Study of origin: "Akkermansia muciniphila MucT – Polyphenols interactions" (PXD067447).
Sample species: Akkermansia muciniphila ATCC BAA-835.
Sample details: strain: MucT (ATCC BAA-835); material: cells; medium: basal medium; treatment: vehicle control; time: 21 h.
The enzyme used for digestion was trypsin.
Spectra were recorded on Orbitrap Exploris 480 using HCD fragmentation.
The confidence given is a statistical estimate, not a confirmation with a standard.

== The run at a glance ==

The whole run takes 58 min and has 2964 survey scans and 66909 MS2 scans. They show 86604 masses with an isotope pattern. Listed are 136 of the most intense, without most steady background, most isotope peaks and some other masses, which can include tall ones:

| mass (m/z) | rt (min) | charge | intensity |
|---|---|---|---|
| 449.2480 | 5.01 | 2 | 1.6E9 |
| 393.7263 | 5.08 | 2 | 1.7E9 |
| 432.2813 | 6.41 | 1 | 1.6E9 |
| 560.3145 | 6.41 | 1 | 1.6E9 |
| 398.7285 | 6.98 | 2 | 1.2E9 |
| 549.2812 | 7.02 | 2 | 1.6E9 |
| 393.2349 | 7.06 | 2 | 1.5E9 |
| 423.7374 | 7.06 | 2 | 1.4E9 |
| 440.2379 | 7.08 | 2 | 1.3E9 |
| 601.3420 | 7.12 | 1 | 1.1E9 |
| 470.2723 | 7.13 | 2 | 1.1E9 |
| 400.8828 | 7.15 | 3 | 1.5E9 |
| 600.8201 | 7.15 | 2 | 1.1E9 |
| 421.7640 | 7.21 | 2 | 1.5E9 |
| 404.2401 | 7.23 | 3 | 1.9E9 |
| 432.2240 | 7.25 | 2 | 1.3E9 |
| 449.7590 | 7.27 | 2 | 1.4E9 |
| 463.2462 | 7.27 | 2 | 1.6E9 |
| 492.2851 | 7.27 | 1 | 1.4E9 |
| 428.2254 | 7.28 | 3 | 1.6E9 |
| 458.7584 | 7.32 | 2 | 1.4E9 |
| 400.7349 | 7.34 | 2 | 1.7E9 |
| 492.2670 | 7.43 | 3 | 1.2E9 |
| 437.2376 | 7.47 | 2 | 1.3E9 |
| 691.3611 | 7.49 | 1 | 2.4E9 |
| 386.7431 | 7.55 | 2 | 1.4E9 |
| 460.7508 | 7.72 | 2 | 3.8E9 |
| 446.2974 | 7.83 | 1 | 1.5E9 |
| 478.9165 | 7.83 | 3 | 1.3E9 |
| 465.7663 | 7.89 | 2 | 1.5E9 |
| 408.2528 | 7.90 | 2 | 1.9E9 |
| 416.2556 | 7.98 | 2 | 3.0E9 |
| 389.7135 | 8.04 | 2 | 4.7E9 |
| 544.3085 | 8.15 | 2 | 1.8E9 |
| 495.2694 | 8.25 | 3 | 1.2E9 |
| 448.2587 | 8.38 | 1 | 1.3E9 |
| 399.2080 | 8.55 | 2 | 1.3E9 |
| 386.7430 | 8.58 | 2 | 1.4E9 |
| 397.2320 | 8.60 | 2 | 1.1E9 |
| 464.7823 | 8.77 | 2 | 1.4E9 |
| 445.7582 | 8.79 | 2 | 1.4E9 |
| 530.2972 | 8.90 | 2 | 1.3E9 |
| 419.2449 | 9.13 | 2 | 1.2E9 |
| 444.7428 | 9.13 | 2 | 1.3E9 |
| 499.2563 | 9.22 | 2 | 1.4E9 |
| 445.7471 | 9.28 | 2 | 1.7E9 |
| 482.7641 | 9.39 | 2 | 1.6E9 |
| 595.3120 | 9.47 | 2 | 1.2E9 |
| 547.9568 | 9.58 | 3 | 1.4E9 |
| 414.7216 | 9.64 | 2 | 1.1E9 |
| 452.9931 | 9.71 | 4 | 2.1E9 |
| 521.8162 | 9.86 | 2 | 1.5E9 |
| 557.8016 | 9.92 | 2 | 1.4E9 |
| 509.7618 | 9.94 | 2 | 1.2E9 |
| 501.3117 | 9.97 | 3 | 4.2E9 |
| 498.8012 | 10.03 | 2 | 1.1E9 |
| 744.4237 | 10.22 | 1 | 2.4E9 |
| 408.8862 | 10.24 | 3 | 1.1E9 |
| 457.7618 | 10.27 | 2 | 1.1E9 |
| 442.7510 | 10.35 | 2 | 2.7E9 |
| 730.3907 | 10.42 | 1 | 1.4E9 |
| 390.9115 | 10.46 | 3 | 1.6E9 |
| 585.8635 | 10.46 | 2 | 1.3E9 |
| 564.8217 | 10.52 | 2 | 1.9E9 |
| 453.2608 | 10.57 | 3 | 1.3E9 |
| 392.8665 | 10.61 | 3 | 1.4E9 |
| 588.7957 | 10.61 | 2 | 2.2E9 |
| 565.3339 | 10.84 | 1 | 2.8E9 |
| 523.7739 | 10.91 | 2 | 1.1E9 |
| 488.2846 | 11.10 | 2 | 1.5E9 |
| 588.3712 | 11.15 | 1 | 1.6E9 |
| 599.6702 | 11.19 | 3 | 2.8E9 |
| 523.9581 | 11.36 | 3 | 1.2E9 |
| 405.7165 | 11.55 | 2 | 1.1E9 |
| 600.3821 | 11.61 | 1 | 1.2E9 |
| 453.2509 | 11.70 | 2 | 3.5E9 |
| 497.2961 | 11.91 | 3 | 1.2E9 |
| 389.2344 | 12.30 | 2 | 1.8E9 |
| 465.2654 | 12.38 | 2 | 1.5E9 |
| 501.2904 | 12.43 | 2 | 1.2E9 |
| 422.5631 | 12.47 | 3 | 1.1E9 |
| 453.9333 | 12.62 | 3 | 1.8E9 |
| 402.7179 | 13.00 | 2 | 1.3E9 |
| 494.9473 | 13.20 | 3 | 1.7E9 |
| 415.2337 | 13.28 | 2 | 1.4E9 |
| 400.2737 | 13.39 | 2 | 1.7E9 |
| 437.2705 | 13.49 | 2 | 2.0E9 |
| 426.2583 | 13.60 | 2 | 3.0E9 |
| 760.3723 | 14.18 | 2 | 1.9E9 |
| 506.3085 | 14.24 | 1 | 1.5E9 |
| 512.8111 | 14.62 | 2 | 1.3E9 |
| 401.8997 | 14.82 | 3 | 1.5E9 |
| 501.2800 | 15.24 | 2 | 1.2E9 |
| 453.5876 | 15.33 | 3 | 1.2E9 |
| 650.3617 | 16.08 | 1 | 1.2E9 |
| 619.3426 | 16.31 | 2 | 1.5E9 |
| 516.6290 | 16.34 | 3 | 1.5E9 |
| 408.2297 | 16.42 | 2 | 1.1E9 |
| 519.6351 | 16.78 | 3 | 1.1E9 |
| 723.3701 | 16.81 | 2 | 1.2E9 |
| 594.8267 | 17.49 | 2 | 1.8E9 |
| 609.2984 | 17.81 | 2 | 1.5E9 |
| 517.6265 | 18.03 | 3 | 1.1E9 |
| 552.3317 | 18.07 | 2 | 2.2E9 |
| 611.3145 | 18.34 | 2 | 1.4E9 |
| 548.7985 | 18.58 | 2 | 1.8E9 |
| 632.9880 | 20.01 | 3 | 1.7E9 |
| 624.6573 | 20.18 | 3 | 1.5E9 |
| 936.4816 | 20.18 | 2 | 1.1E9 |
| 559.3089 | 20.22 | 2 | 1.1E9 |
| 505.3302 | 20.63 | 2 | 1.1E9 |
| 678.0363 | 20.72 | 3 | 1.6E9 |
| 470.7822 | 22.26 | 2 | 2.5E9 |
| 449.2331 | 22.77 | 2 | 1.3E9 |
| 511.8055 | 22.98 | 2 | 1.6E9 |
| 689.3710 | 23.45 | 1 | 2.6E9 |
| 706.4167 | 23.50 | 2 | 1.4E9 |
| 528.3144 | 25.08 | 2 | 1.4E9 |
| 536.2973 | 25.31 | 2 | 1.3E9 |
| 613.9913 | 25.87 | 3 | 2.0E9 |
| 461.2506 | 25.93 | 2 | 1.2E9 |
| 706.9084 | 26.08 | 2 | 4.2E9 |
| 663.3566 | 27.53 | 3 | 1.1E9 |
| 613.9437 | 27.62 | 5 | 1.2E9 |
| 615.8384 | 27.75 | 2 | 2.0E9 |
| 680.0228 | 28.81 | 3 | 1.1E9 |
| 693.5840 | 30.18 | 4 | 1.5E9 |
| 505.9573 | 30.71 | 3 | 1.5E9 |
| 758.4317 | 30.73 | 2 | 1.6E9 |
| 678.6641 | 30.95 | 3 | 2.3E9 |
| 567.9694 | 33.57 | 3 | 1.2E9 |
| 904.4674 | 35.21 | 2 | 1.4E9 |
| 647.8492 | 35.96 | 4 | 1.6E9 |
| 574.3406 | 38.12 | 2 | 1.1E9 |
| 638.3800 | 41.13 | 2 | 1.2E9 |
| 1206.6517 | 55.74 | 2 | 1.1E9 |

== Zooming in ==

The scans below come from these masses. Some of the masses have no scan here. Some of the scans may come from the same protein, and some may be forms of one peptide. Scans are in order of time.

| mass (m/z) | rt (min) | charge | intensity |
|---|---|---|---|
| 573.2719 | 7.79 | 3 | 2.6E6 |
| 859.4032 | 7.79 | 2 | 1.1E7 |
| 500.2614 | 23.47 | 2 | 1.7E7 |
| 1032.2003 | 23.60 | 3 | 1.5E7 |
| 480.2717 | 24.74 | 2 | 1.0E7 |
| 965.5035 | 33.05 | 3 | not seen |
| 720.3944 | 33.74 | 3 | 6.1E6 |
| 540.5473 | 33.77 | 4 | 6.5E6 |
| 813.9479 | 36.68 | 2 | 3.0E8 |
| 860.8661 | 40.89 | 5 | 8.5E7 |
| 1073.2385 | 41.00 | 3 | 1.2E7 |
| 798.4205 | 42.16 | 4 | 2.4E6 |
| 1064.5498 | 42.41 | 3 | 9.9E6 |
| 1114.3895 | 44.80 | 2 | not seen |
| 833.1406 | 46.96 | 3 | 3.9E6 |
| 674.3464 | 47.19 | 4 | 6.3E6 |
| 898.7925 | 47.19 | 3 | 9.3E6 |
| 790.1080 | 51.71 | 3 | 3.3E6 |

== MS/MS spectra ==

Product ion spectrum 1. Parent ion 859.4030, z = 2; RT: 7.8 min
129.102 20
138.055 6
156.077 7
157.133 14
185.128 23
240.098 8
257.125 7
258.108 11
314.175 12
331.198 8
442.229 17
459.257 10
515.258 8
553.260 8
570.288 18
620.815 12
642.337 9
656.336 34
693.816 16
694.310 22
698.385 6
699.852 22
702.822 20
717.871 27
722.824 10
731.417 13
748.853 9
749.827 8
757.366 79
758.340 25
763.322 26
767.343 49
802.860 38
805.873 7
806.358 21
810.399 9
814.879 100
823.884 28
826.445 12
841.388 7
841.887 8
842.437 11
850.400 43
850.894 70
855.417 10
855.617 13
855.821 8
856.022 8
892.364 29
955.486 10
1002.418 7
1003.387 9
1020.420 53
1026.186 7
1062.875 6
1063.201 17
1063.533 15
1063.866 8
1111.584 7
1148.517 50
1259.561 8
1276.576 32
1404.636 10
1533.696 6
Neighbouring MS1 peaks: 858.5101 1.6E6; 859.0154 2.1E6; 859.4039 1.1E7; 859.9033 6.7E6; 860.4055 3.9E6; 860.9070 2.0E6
Suggested sequence: LAEQQKQEREASDDA, 99%
Protein: Sel1 domain protein repeat-containing protein (Amuc_0241, B2UMD5)
Identified fragments: 763.322 y(7), 892.364 y(8), 1020.420 y(9), 1148.517 y(10), 1276.576 y(11), 1404.636 y(12), 702.822 y(12)^2, 767.343 y(13)^2, 802.860 y(14)^2, 185.128 b(2), 314.175 b(3), 442.229 b(4), 570.288 b(5), 698.385 b(6), 826.445 b(7), 955.486 b(8), 1111.584 b(9), 620.815 b(10)^2, 656.336 b(11)^2, 699.852 b(12)^2, 757.366 b(13)^2, 814.879 b(14)^2, 1002.418 y(9)-18, 1003.387 y(9)-17, 1259.561 y(11)-17, 693.816 y(12)-18^2, 694.310 y(12)-17^2, 758.340 y(13)-18^2, 553.260 b(5)-17, 748.853 b(13)-17^2, 805.873 b(14)-18^2, 157.133 a(2), 850.400 parent-18^2, 850.894 parent-17^2, 240.098 EQ-18 internal, 257.125 QQ internal, 258.108 EQ internal

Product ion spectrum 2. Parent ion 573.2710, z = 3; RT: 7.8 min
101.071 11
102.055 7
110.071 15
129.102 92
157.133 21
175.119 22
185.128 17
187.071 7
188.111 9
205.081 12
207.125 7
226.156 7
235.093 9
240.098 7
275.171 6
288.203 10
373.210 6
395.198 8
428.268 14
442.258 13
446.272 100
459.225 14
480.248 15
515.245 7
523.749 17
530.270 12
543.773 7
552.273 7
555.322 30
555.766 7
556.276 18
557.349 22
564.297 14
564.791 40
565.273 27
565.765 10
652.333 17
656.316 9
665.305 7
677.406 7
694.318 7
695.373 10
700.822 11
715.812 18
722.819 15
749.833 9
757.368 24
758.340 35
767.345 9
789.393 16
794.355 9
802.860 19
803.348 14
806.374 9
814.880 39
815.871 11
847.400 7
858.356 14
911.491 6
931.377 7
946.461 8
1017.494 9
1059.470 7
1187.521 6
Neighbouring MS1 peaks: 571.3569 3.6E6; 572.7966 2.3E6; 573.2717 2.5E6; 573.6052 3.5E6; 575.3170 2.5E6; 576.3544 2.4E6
Same neutral mass as scan 1, at another charge and at about the same time. The peaks in common include scan 1's b(2), b(13)^2, b(14)^2, y(13)^2 and y(14)^2.
Suggested sequence: LAEQQKQEREASDDA, 90%
Protein: Sel1 domain protein repeat-containing protein (Amuc_0241, B2UMD5)
Identified fragments: 205.081 y(2), 767.345 y(13)^2, 802.860 y(14)^2, 185.128 b(2), 757.368 b(13)^2, 814.880 b(14)^2, 187.071 y(2)-18, 565.765 y(10)-18^2, 694.318 y(12)-17^2, 758.340 y(13)-18^2, 794.355 y(14)-17^2, 552.273 b(5)-18, 806.374 b(14)-17^2, 157.133 a(2), 101.071 imm. Q, 102.055 imm. E

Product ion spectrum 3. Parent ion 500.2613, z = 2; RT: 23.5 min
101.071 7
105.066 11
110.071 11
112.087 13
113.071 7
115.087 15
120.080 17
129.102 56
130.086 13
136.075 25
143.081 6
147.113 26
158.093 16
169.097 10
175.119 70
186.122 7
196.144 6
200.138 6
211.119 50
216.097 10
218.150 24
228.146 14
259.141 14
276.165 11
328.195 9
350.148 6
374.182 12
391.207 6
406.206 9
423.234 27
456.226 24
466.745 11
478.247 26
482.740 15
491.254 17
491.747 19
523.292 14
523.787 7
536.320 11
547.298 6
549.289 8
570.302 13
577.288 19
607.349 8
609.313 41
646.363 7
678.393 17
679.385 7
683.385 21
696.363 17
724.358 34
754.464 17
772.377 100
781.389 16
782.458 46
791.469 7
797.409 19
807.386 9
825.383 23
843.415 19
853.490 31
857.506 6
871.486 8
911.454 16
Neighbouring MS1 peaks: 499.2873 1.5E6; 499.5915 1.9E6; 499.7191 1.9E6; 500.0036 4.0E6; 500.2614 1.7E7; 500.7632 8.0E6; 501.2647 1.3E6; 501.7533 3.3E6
Suggested sequence: ARYWFTR, 99%
Protein: Sel1 domain protein repeat-containing protein (Amuc_0241, B2UMD5)
Identified fragments: 175.119 y(1), 276.165 y(2), 423.234 y(3), 609.313 y(4), 772.377 y(5), 228.146 b(2), 391.207 b(3), 577.288 b(4), 724.358 b(5), 158.093 y(1)-17, 259.141 y(2)-17, 406.206 y(3)-17, 911.454 y(6)-17, 456.226 y(6)-17^2, 211.119 b(2)-17, 374.182 b(3)-17, 807.386 b(6)-18, 549.289 a(4), 696.363 a(5), 491.254 parent-18^2, 491.747 parent-17^2, 350.148 YW internal, 112.087 imm. R-17, 120.080 imm. F, 136.075 imm. Y

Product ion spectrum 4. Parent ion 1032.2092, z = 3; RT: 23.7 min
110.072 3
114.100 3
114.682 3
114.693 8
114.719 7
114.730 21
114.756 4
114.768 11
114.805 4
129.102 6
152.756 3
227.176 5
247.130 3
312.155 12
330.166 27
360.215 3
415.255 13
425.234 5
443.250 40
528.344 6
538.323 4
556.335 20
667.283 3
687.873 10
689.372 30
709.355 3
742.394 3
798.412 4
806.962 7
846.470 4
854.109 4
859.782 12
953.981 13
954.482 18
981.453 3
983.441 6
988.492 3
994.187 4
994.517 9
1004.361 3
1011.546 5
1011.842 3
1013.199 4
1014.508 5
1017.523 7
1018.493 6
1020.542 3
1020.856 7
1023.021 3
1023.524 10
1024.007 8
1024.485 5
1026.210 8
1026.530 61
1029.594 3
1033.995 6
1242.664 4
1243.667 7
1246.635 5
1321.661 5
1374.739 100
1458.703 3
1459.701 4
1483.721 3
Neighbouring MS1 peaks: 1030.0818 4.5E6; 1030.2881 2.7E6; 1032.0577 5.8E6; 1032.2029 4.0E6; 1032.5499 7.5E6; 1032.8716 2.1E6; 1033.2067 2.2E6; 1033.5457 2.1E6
Suggested sequence: unidentified

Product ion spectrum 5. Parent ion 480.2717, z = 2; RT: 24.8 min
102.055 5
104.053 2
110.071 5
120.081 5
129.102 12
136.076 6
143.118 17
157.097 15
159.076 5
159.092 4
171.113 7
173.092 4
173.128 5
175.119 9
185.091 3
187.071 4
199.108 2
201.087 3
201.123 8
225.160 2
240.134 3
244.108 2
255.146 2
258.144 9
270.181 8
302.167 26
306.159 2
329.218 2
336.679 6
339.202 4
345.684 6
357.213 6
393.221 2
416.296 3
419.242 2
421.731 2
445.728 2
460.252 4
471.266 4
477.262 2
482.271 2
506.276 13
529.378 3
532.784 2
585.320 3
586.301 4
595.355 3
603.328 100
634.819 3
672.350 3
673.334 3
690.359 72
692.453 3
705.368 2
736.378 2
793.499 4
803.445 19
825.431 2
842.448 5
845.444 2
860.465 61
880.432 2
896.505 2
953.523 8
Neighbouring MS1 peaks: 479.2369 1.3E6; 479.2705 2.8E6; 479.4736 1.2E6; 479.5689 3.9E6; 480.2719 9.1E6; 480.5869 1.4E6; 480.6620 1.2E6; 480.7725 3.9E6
Suggested sequence: VGLSPSLMR, 99%
Protein: ABC transporter related (Amuc_0672, B2UPX4)
Identified fragments: 175.119 y(1), 306.159 y(2), 419.242 y(3), 506.276 y(4), 603.328 y(5), 302.167 y(5)^2, 690.359 y(6), 345.684 y(6)^2, 803.445 y(7), 860.465 y(8), 157.097 b(2), 270.181 b(3), 357.213 b(4), 585.320 y(5)-18, 586.301 y(5)-17, 672.350 y(6)-18, 673.334 y(6)-17, 336.679 y(6)-18^2, 393.221 y(7)-18^2, 842.448 y(8)-18, 421.731 y(8)-18^2, 339.202 b(4)-18, 129.102 a(2), 329.218 a(4), 471.266 parent-18^2, 143.118 GL-28 internal, 171.113 GL internal, 173.128 LS-28 internal, 185.091 SP internal, 201.123 LS internal, 240.134 GLS-18 internal, 258.144 GLS internal, 104.053 imm. M

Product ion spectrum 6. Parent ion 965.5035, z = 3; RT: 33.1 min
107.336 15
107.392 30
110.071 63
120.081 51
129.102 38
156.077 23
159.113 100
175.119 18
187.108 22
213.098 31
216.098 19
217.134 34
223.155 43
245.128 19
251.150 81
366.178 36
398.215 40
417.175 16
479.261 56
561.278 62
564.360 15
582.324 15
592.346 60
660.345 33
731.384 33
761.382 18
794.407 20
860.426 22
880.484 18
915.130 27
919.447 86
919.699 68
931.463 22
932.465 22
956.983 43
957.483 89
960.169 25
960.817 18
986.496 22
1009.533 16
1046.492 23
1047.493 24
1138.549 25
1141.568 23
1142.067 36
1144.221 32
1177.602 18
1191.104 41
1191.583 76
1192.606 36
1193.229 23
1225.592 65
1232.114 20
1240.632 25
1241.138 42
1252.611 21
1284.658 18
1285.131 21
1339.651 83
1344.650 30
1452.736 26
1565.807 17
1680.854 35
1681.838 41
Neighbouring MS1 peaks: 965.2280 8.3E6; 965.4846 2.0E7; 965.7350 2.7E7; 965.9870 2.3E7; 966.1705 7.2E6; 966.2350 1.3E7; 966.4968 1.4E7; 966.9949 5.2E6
Suggested sequence: unassigned
A peptide near this m/z would explain some peaks: SVPFGDELKAQPQGGGVTLREADGGVVFDAEAVYGKGH, charge 4, m/z 965.23; its peaks: 156.077 y(1), 187.108 b(2), 213.098 y(2), 398.215 y(4), 561.278 y(5), 660.345 y(6), 731.384 y(7), 860.426 y(8), 931.463 y(9), 1046.492 y(10)

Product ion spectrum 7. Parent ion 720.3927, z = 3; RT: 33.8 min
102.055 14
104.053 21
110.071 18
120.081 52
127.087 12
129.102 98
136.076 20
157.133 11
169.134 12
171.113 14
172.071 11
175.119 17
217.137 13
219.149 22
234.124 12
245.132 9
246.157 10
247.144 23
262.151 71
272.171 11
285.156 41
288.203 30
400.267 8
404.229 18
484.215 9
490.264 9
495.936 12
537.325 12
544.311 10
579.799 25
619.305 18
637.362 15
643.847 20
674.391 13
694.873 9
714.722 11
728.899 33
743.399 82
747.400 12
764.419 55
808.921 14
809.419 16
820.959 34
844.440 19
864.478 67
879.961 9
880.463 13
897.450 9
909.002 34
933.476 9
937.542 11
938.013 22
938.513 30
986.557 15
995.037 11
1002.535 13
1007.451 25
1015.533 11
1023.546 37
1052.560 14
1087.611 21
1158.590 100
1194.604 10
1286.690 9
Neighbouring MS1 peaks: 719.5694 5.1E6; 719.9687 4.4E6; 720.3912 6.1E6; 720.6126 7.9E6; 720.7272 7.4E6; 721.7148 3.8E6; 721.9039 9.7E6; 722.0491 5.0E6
Suggested sequence: IGNFSLAGLKPGAWKELDSR, 99%
Protein: Pseudouridine synthase (Amuc_1578, B2ULL1)
Identified fragments: 175.119 y(1), 262.151 y(2), 490.264 y(4), 619.305 y(5), 747.400 y(6), 933.476 y(7), 1158.590 y(10), 579.799 y(10)^2, 1286.690 y(11), 643.847 y(11)^2, 728.899 y(13)^2, 764.419 y(14)^2, 820.959 y(15)^2, 864.478 y(16)^2, 938.013 y(17)^2, 995.037 y(18)^2, 1023.546 y(19)^2, 171.113 b(2), 285.156 b(3), 714.722 parent-17^3, 172.071 GN internal, 102.055 imm. E, 120.081 imm. F, 938.513 y(17)^2+i

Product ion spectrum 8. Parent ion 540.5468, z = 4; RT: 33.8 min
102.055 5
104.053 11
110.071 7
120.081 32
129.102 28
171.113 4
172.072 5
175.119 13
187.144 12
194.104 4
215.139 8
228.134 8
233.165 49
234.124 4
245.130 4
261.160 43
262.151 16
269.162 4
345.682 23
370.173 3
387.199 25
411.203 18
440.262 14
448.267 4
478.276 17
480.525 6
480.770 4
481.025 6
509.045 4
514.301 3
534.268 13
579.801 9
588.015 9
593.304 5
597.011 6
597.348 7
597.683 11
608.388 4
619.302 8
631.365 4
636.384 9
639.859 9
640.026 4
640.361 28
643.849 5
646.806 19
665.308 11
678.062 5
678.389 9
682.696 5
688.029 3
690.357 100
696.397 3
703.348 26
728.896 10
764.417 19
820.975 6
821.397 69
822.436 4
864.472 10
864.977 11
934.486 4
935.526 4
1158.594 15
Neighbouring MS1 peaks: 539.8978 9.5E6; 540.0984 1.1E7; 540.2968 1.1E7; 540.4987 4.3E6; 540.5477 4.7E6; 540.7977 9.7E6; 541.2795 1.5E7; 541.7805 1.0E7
Same neutral mass as scan 7, at another charge and at about the same time. Recurring here: that scan's y(5), y(10), y(10)^2, y(11)^2, y(13)^2, y(14)^2, y(15)^2 and y(16)^2.
Suggested sequence: IGNFSLAGLKPGAWKELDSR, 99%
Protein: Pseudouridine synthase (Amuc_1578, B2ULL1)
Identified fragments: 175.119 y(1), 262.151 y(2), 619.302 y(5), 1158.594 y(10), 579.801 y(10)^2, 643.849 y(11)^2, 728.896 y(13)^2, 764.417 y(14)^2, 820.975 y(15)^2, 864.472 y(16)^2, 682.696 y(19)^3, 171.113 b(2), 514.301 b(15)^3, 102.055 imm. E, 120.081 imm. F, 864.977 y(16)^2+i
Probably co-isolated: SRPVPVKEAAALYRLHELMFPDR, charge 5, m/z 539.90; its peaks: 387.199 y(3), 440.262 b(4), 534.268 y(4), 636.384 b(6), 665.308 y(5)

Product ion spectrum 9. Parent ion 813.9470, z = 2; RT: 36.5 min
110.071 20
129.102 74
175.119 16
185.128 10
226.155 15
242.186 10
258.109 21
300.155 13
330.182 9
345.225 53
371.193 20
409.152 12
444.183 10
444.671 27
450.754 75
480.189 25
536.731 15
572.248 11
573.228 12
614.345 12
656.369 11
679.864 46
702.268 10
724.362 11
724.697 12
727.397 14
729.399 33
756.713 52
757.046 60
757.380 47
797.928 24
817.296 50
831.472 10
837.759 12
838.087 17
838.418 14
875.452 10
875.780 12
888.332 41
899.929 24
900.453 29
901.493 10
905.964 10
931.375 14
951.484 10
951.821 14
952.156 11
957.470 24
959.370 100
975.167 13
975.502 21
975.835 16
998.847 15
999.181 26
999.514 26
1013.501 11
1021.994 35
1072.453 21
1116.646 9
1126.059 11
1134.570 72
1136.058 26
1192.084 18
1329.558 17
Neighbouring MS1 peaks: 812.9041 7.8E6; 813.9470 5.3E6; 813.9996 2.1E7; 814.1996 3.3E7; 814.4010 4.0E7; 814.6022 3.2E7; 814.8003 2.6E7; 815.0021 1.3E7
Suggested sequence: FTVYATLKEALQSR, 60%
Protein: ABC transporter related (Amuc_0672, B2UPX4), if the peptide is right
Identified fragments: 175.119 y(1), 831.472 y(7), 1116.646 y(10), 330.182 b(3)-18

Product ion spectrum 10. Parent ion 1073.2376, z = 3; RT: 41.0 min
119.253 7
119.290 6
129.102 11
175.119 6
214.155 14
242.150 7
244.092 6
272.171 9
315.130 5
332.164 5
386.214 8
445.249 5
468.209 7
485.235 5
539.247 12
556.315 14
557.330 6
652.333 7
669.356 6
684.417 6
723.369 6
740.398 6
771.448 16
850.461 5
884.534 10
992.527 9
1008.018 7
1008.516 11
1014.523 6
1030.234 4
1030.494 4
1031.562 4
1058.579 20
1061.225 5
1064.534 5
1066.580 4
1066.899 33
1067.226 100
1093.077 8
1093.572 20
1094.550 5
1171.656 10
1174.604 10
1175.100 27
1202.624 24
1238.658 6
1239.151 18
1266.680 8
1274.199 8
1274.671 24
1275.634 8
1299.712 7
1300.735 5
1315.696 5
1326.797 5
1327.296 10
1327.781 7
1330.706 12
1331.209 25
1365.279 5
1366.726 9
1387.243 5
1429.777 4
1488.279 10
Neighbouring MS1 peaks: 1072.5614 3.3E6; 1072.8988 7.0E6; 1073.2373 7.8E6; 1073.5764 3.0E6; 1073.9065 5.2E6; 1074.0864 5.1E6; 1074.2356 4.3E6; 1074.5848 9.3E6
Suggested sequence: TVMLLQKPTEGRIFLEGEELTALSASEVR, 60%
Protein: ABC transporter related (Amuc_0672, B2UPX4), if the peptide is right
Identified fragments: 175.119 y(1), 1202.624 y(22)^2, 1266.680 y(23)^2, 1330.706 y(24)^2, 1387.243 y(25)^2, 332.164 b(3), 445.249 b(4), 669.356 b(6)-17, 1067.226 parent-18^3, 1331.209 y(24)^2+i

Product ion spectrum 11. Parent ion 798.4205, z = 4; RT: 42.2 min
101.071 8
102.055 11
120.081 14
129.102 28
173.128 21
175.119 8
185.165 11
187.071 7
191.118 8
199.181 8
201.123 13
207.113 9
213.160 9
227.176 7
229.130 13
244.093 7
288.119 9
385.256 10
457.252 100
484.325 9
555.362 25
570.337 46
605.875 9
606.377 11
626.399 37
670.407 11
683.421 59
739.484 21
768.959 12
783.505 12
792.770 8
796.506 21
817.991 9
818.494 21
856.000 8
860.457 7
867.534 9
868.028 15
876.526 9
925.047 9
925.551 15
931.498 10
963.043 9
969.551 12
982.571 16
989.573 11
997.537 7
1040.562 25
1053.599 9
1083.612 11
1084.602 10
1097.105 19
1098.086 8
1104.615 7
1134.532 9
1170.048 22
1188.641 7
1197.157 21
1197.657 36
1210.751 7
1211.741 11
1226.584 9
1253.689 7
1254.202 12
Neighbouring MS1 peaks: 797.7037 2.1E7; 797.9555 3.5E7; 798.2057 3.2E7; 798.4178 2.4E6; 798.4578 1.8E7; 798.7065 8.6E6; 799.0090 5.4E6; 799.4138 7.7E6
Suggested sequence: IVEYGEADKVFSSPSHEYTQALLAAVPRL, 90%
Protein: ABC transporter related (Amuc_0672, B2UPX4)
Identified fragments: 385.256 y(3), 484.325 y(4), 555.362 y(5), 626.399 y(6), 739.484 y(7), 213.160 b(2), 1134.532 b(20)^2, 1170.048 b(21)^2, 1226.584 b(22)^2, 185.165 a(2), 101.071 imm. Q, 102.055 imm. E, 120.081 imm. F
Probably co-isolated: KLSDILLGEKIPLDVVNEQTGEIIIPANR, charge 4, m/z 797.70; its peaks: 175.119 y(1), 457.252 y(4), 570.337 y(5), 683.421 y(6), 796.506 y(7), 925.551 y(8), 982.571 y(9), 1083.612 y(10)

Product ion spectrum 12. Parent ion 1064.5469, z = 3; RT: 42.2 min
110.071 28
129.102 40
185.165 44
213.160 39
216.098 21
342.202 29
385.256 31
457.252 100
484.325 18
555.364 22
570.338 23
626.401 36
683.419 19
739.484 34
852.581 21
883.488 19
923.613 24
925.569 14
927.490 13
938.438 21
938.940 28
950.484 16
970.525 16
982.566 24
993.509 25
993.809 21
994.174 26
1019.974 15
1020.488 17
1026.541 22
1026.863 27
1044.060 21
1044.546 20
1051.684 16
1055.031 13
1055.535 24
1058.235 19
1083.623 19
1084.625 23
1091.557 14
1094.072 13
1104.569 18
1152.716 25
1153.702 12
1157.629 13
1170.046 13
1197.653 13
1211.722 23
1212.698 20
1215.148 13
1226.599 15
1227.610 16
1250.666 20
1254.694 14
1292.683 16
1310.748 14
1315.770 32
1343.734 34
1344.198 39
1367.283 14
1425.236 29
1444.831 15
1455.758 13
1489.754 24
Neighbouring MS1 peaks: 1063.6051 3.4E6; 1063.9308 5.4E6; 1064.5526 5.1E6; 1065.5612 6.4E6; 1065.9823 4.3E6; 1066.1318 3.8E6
Suggested sequence: IVEYGEADKVFSSPSHEYTQALLAAVPRL with an M+1 precursor, 90%
Protein: ABC transporter related (Amuc_0672, B2UPX4)
Identified fragments: 385.256 y(3), 484.325 y(4), 555.364 y(5), 626.401 y(6), 739.484 y(7), 852.581 y(8), 923.613 y(9), 1152.716 y(11), 1315.770 y(12), 1444.831 y(13), 883.488 y(16)^2, 970.525 y(18)^2, 1044.060 y(19)^2, 1157.629 y(21)^2, 1215.148 y(22)^2, 1250.666 y(23)^2, 1425.236 y(26)^2, 950.484 y(26)^3, 1489.754 y(27)^2, 993.509 y(27)^3, 213.160 b(2), 342.202 b(3), 1104.569 b(10), 938.438 b(17)^2, 1019.974 b(18)^2, 1170.046 b(21)^2, 1226.599 b(22)^2, 185.165 a(2), 1058.235 parent-18^3, 110.071 imm. H, 938.940 b(17)^2+i

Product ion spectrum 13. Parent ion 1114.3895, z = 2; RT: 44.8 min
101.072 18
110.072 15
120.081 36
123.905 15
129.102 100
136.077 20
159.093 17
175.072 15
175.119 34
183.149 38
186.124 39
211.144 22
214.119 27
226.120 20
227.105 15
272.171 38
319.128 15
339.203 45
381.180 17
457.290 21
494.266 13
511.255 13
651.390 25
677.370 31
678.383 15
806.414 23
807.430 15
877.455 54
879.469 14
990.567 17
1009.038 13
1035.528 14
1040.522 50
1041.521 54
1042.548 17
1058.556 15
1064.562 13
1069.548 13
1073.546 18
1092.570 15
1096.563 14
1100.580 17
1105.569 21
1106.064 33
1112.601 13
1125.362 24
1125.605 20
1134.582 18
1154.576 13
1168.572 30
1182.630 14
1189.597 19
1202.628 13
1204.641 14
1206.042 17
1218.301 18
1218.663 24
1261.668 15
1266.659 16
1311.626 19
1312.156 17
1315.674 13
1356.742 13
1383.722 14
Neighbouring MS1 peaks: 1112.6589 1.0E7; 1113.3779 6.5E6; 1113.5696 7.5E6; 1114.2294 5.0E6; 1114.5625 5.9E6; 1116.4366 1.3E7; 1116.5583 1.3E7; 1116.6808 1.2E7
Suggested sequence: not identified

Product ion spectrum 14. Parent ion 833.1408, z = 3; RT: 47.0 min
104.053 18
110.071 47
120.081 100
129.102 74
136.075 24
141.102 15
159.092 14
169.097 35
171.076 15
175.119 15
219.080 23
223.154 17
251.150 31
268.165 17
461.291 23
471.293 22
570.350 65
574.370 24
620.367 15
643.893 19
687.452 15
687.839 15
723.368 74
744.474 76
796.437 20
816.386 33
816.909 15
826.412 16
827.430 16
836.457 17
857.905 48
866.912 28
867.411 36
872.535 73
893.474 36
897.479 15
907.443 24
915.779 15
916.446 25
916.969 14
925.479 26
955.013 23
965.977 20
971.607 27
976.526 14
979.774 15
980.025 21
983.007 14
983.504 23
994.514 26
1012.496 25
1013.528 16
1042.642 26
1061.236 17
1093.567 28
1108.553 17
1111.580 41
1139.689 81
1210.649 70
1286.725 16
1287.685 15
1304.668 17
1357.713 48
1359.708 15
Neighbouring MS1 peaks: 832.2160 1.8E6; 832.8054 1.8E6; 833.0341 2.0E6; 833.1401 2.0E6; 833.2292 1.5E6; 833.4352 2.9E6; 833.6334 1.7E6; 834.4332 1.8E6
Suggested sequence: AFLELDHVSVVFPAVQGLLSARK with an M+1 precursor, 99%
Protein: ABC transporter related (Amuc_0672, B2UPX4)
Identified fragments: 461.291 y(4), 574.370 y(5), 687.452 y(6), 744.474 y(7), 872.535 y(8), 971.607 y(9), 1042.642 y(10), 1139.689 y(11), 570.350 y(11)^2, 643.893 y(12)^2, 826.412 b(7), 925.479 b(8), 1111.580 b(10), 1210.649 b(11), 1357.713 b(12), 129.102 y(1)-18, 994.514 b(9)-18, 1093.567 b(10)-18, 897.479 a(8), 141.102 PA-28 internal, 169.097 PA internal, 268.165 PAV internal, 110.071 imm. H, 120.081 imm. F

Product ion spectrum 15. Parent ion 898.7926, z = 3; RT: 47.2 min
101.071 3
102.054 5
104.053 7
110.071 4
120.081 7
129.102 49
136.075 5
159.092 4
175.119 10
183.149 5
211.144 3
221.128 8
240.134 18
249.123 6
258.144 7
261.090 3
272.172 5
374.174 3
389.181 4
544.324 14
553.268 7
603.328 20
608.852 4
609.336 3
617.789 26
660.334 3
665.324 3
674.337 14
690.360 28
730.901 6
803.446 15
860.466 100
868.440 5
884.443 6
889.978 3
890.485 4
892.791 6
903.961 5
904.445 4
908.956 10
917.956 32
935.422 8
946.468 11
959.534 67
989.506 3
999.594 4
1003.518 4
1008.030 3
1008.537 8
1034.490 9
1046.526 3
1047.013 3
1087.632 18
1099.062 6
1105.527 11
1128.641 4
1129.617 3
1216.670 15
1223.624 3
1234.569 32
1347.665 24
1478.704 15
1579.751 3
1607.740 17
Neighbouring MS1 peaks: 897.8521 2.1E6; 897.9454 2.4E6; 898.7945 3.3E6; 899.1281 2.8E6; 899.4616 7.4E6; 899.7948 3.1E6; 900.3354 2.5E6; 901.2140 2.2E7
Against scan 5, this peptide measures about 1734.83 Da heavier. The peaks in common include that scan's y(1), y(5), y(6), y(7) and y(8).
Suggested sequence: TFAQTRDDVAELMEKVGLSPSLMR, 99%
Protein: ABC transporter related (Amuc_0672, B2UPX4)
Identified fragments: 175.119 y(1), 603.328 y(5), 690.360 y(6), 803.446 y(7), 860.466 y(8), 959.534 y(9), 1087.632 y(10), 544.324 y(10)^2, 1216.670 y(11), 730.901 y(13)^2, 1223.624 y(22)^2, 249.123 b(2), 935.422 b(8), 1034.490 b(9), 1105.527 b(10), 553.268 b(10)^2, 1234.569 b(11), 617.789 b(11)^2, 1347.665 b(12), 674.337 b(12)^2, 1478.704 b(13), 1607.740 b(14), 917.956 b(16)^2, 946.468 b(17)^2, 1046.526 b(19)^2, 665.324 b(12)-18^2, 908.956 b(16)-18^2, 221.128 a(2), 1579.751 a(14), 892.791 parent-18^3, 240.134 EK-18 internal, 258.144 EK internal, 261.090 ME internal, 374.174 ELM internal, 101.071 imm. Q, 102.054 imm. E, 104.053 imm. M, 120.081 imm. F

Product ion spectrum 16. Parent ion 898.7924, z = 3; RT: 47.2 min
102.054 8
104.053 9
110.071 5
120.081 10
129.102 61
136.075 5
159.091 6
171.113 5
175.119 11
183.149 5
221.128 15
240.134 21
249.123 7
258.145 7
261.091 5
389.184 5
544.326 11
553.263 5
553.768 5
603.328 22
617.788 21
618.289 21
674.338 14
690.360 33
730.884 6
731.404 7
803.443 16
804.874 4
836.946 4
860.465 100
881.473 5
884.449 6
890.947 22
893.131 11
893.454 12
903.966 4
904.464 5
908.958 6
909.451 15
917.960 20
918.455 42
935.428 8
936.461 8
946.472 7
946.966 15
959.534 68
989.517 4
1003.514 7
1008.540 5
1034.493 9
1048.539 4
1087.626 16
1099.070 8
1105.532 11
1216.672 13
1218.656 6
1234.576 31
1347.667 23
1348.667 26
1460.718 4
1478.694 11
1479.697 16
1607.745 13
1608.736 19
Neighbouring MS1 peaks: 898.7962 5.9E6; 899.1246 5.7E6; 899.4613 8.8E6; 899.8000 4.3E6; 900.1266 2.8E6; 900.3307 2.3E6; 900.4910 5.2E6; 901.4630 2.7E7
Same precursor as scan 15 and at about the same time. Recurring here: that scan's y(5), y(6), y(7), y(8), y(9), y(10), y(10)^2 and y(11).
Suggested sequence: TFAQTRDDVAELMEKVGLSPSLMR, 99%
Protein: ABC transporter related (Amuc_0672, B2UPX4)
Identified fragments: 175.119 y(1), 603.328 y(5), 690.360 y(6), 803.443 y(7), 860.465 y(8), 959.534 y(9), 1087.626 y(10), 544.326 y(10)^2, 1216.672 y(11), 249.123 b(2), 935.428 b(8), 1034.493 b(9), 1105.532 b(10), 553.263 b(10)^2, 1234.576 b(11), 617.788 b(11)^2, 1347.667 b(12), 674.338 b(12)^2, 1478.694 b(13), 1607.745 b(14), 917.960 b(16)^2, 946.472 b(17)^2, 908.958 b(16)-18^2, 909.451 b(16)-17^2, 221.128 a(2), 893.131 parent-17^3, 171.113 VA internal, 240.134 EK-18 internal, 258.145 EK internal, 261.091 ME internal, 389.184 MEK internal, 102.054 imm. E, 104.053 imm. M, 120.081 imm. F, 553.768 b(10)^2+i, 618.289 b(11)^2+i, 918.455 b(16)^2+i, 946.966 b(17)^2+i, 1348.667 b(12)+i, 1479.697 b(13)+i, 1608.736 b(14)+i

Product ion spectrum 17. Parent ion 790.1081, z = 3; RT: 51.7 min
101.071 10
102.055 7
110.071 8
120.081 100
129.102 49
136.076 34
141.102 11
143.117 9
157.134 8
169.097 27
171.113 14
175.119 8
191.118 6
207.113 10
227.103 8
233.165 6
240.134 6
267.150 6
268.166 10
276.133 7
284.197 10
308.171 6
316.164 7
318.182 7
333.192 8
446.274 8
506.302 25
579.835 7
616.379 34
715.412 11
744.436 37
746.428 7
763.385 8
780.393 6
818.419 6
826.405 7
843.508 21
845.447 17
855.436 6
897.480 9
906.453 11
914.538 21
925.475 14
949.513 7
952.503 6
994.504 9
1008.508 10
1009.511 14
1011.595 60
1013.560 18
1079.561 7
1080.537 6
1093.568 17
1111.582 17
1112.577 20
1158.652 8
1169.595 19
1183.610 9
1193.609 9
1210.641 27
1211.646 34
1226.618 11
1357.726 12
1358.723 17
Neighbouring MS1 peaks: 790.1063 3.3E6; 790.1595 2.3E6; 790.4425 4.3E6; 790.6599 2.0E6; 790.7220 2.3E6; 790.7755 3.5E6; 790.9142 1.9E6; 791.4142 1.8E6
Suggested sequence: AFLELDHVSVVFPAVQGLLSAR, 99%
Protein: ABC transporter related (Amuc_0672, B2UPX4)
Identified fragments: 175.119 y(1), 333.192 y(3), 446.274 y(4), 616.379 y(6), 744.436 y(7), 843.508 y(8), 914.538 y(9), 1011.595 y(10), 506.302 y(10)^2, 1158.652 y(11), 579.835 y(11)^2, 826.405 b(7), 925.475 b(8), 1111.582 b(10), 1210.641 b(11), 1357.726 b(12), 316.164 y(3)-17, 994.504 b(9)-18, 1093.568 b(10)-18, 191.118 a(2), 897.480 a(8), 141.102 PA-28 internal, 143.117 AV-28 internal, 169.097 PA internal, 171.113 AV internal, 268.166 PAV internal, 284.197 GLL internal, 101.071 imm. Q, 102.055 imm. E, 110.071 imm. H, 120.081 imm. F, 1112.577 b(10)+i, 1211.646 b(11)+i, 1358.723 b(12)+i

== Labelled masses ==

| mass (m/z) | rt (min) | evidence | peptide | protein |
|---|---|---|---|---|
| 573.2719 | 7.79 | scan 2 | LAEQQKQEREASDDA | Sel1 domain protein repeat-containing protein (B2UMD5) |
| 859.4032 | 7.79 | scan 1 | LAEQQKQEREASDDA | Sel1 domain protein repeat-containing protein (B2UMD5) |
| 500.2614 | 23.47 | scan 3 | ARYWFTR | Sel1 domain protein repeat-containing protein (B2UMD5) |
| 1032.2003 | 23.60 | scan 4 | unassigned | - |
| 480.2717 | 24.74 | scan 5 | VGLSPSLMR | ABC transporter related (B2UPX4) |
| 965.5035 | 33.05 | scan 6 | unassigned | - |
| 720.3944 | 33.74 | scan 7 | IGNFSLAGLKPGAWKELDSR | Pseudouridine synthase (B2ULL1) |
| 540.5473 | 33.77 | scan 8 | IGNFSLAGLKPGAWKELDSR | Pseudouridine synthase (B2ULL1) |
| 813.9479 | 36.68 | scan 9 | FTVYATLKEALQSR (uncertain) | ABC transporter related (B2UPX4), if the peptide is right |
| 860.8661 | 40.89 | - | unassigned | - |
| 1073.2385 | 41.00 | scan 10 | TVMLLQKPTEGRIFLEGEELTALSASEVR (uncertain) | ABC transporter related (B2UPX4), if the peptide is right |
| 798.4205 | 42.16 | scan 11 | IVEYGEADKVFSSPSHEYTQALLAAVPRL | ABC transporter related (B2UPX4) |
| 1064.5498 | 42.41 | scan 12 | IVEYGEADKVFSSPSHEYTQALLAAVPRL with an M+1 precursor | ABC transporter related (B2UPX4) |
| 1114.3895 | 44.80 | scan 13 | unassigned | - |
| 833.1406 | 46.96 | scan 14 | AFLELDHVSVVFPAVQGLLSARK with an M+1 precursor | ABC transporter related (B2UPX4) |
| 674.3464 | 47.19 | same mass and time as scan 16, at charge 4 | TFAQTRDDVAELMEKVGLSPSLMR | ABC transporter related (B2UPX4) |
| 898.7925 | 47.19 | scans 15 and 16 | TFAQTRDDVAELMEKVGLSPSLMR | ABC transporter related (B2UPX4) |
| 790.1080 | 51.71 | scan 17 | AFLELDHVSVVFPAVQGLLSAR | ABC transporter related (B2UPX4) |

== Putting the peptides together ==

- Scans 1, 2 and 3: 2 peptides of Sel1 domain protein repeat-containing protein (Amuc_0241, B2UMD5). These scans cover residues 124-130 and 466-480 of its 480 residues.
- Scans 5, 11, 12, 14, 15, 16 and 17: 5 peptides of ABC transporter related (Amuc_0672, B2UPX4). These scans cover residues 2-24, 126-149 and 233-261 of its 261 residues. Scans 9 and 10 may belong here too.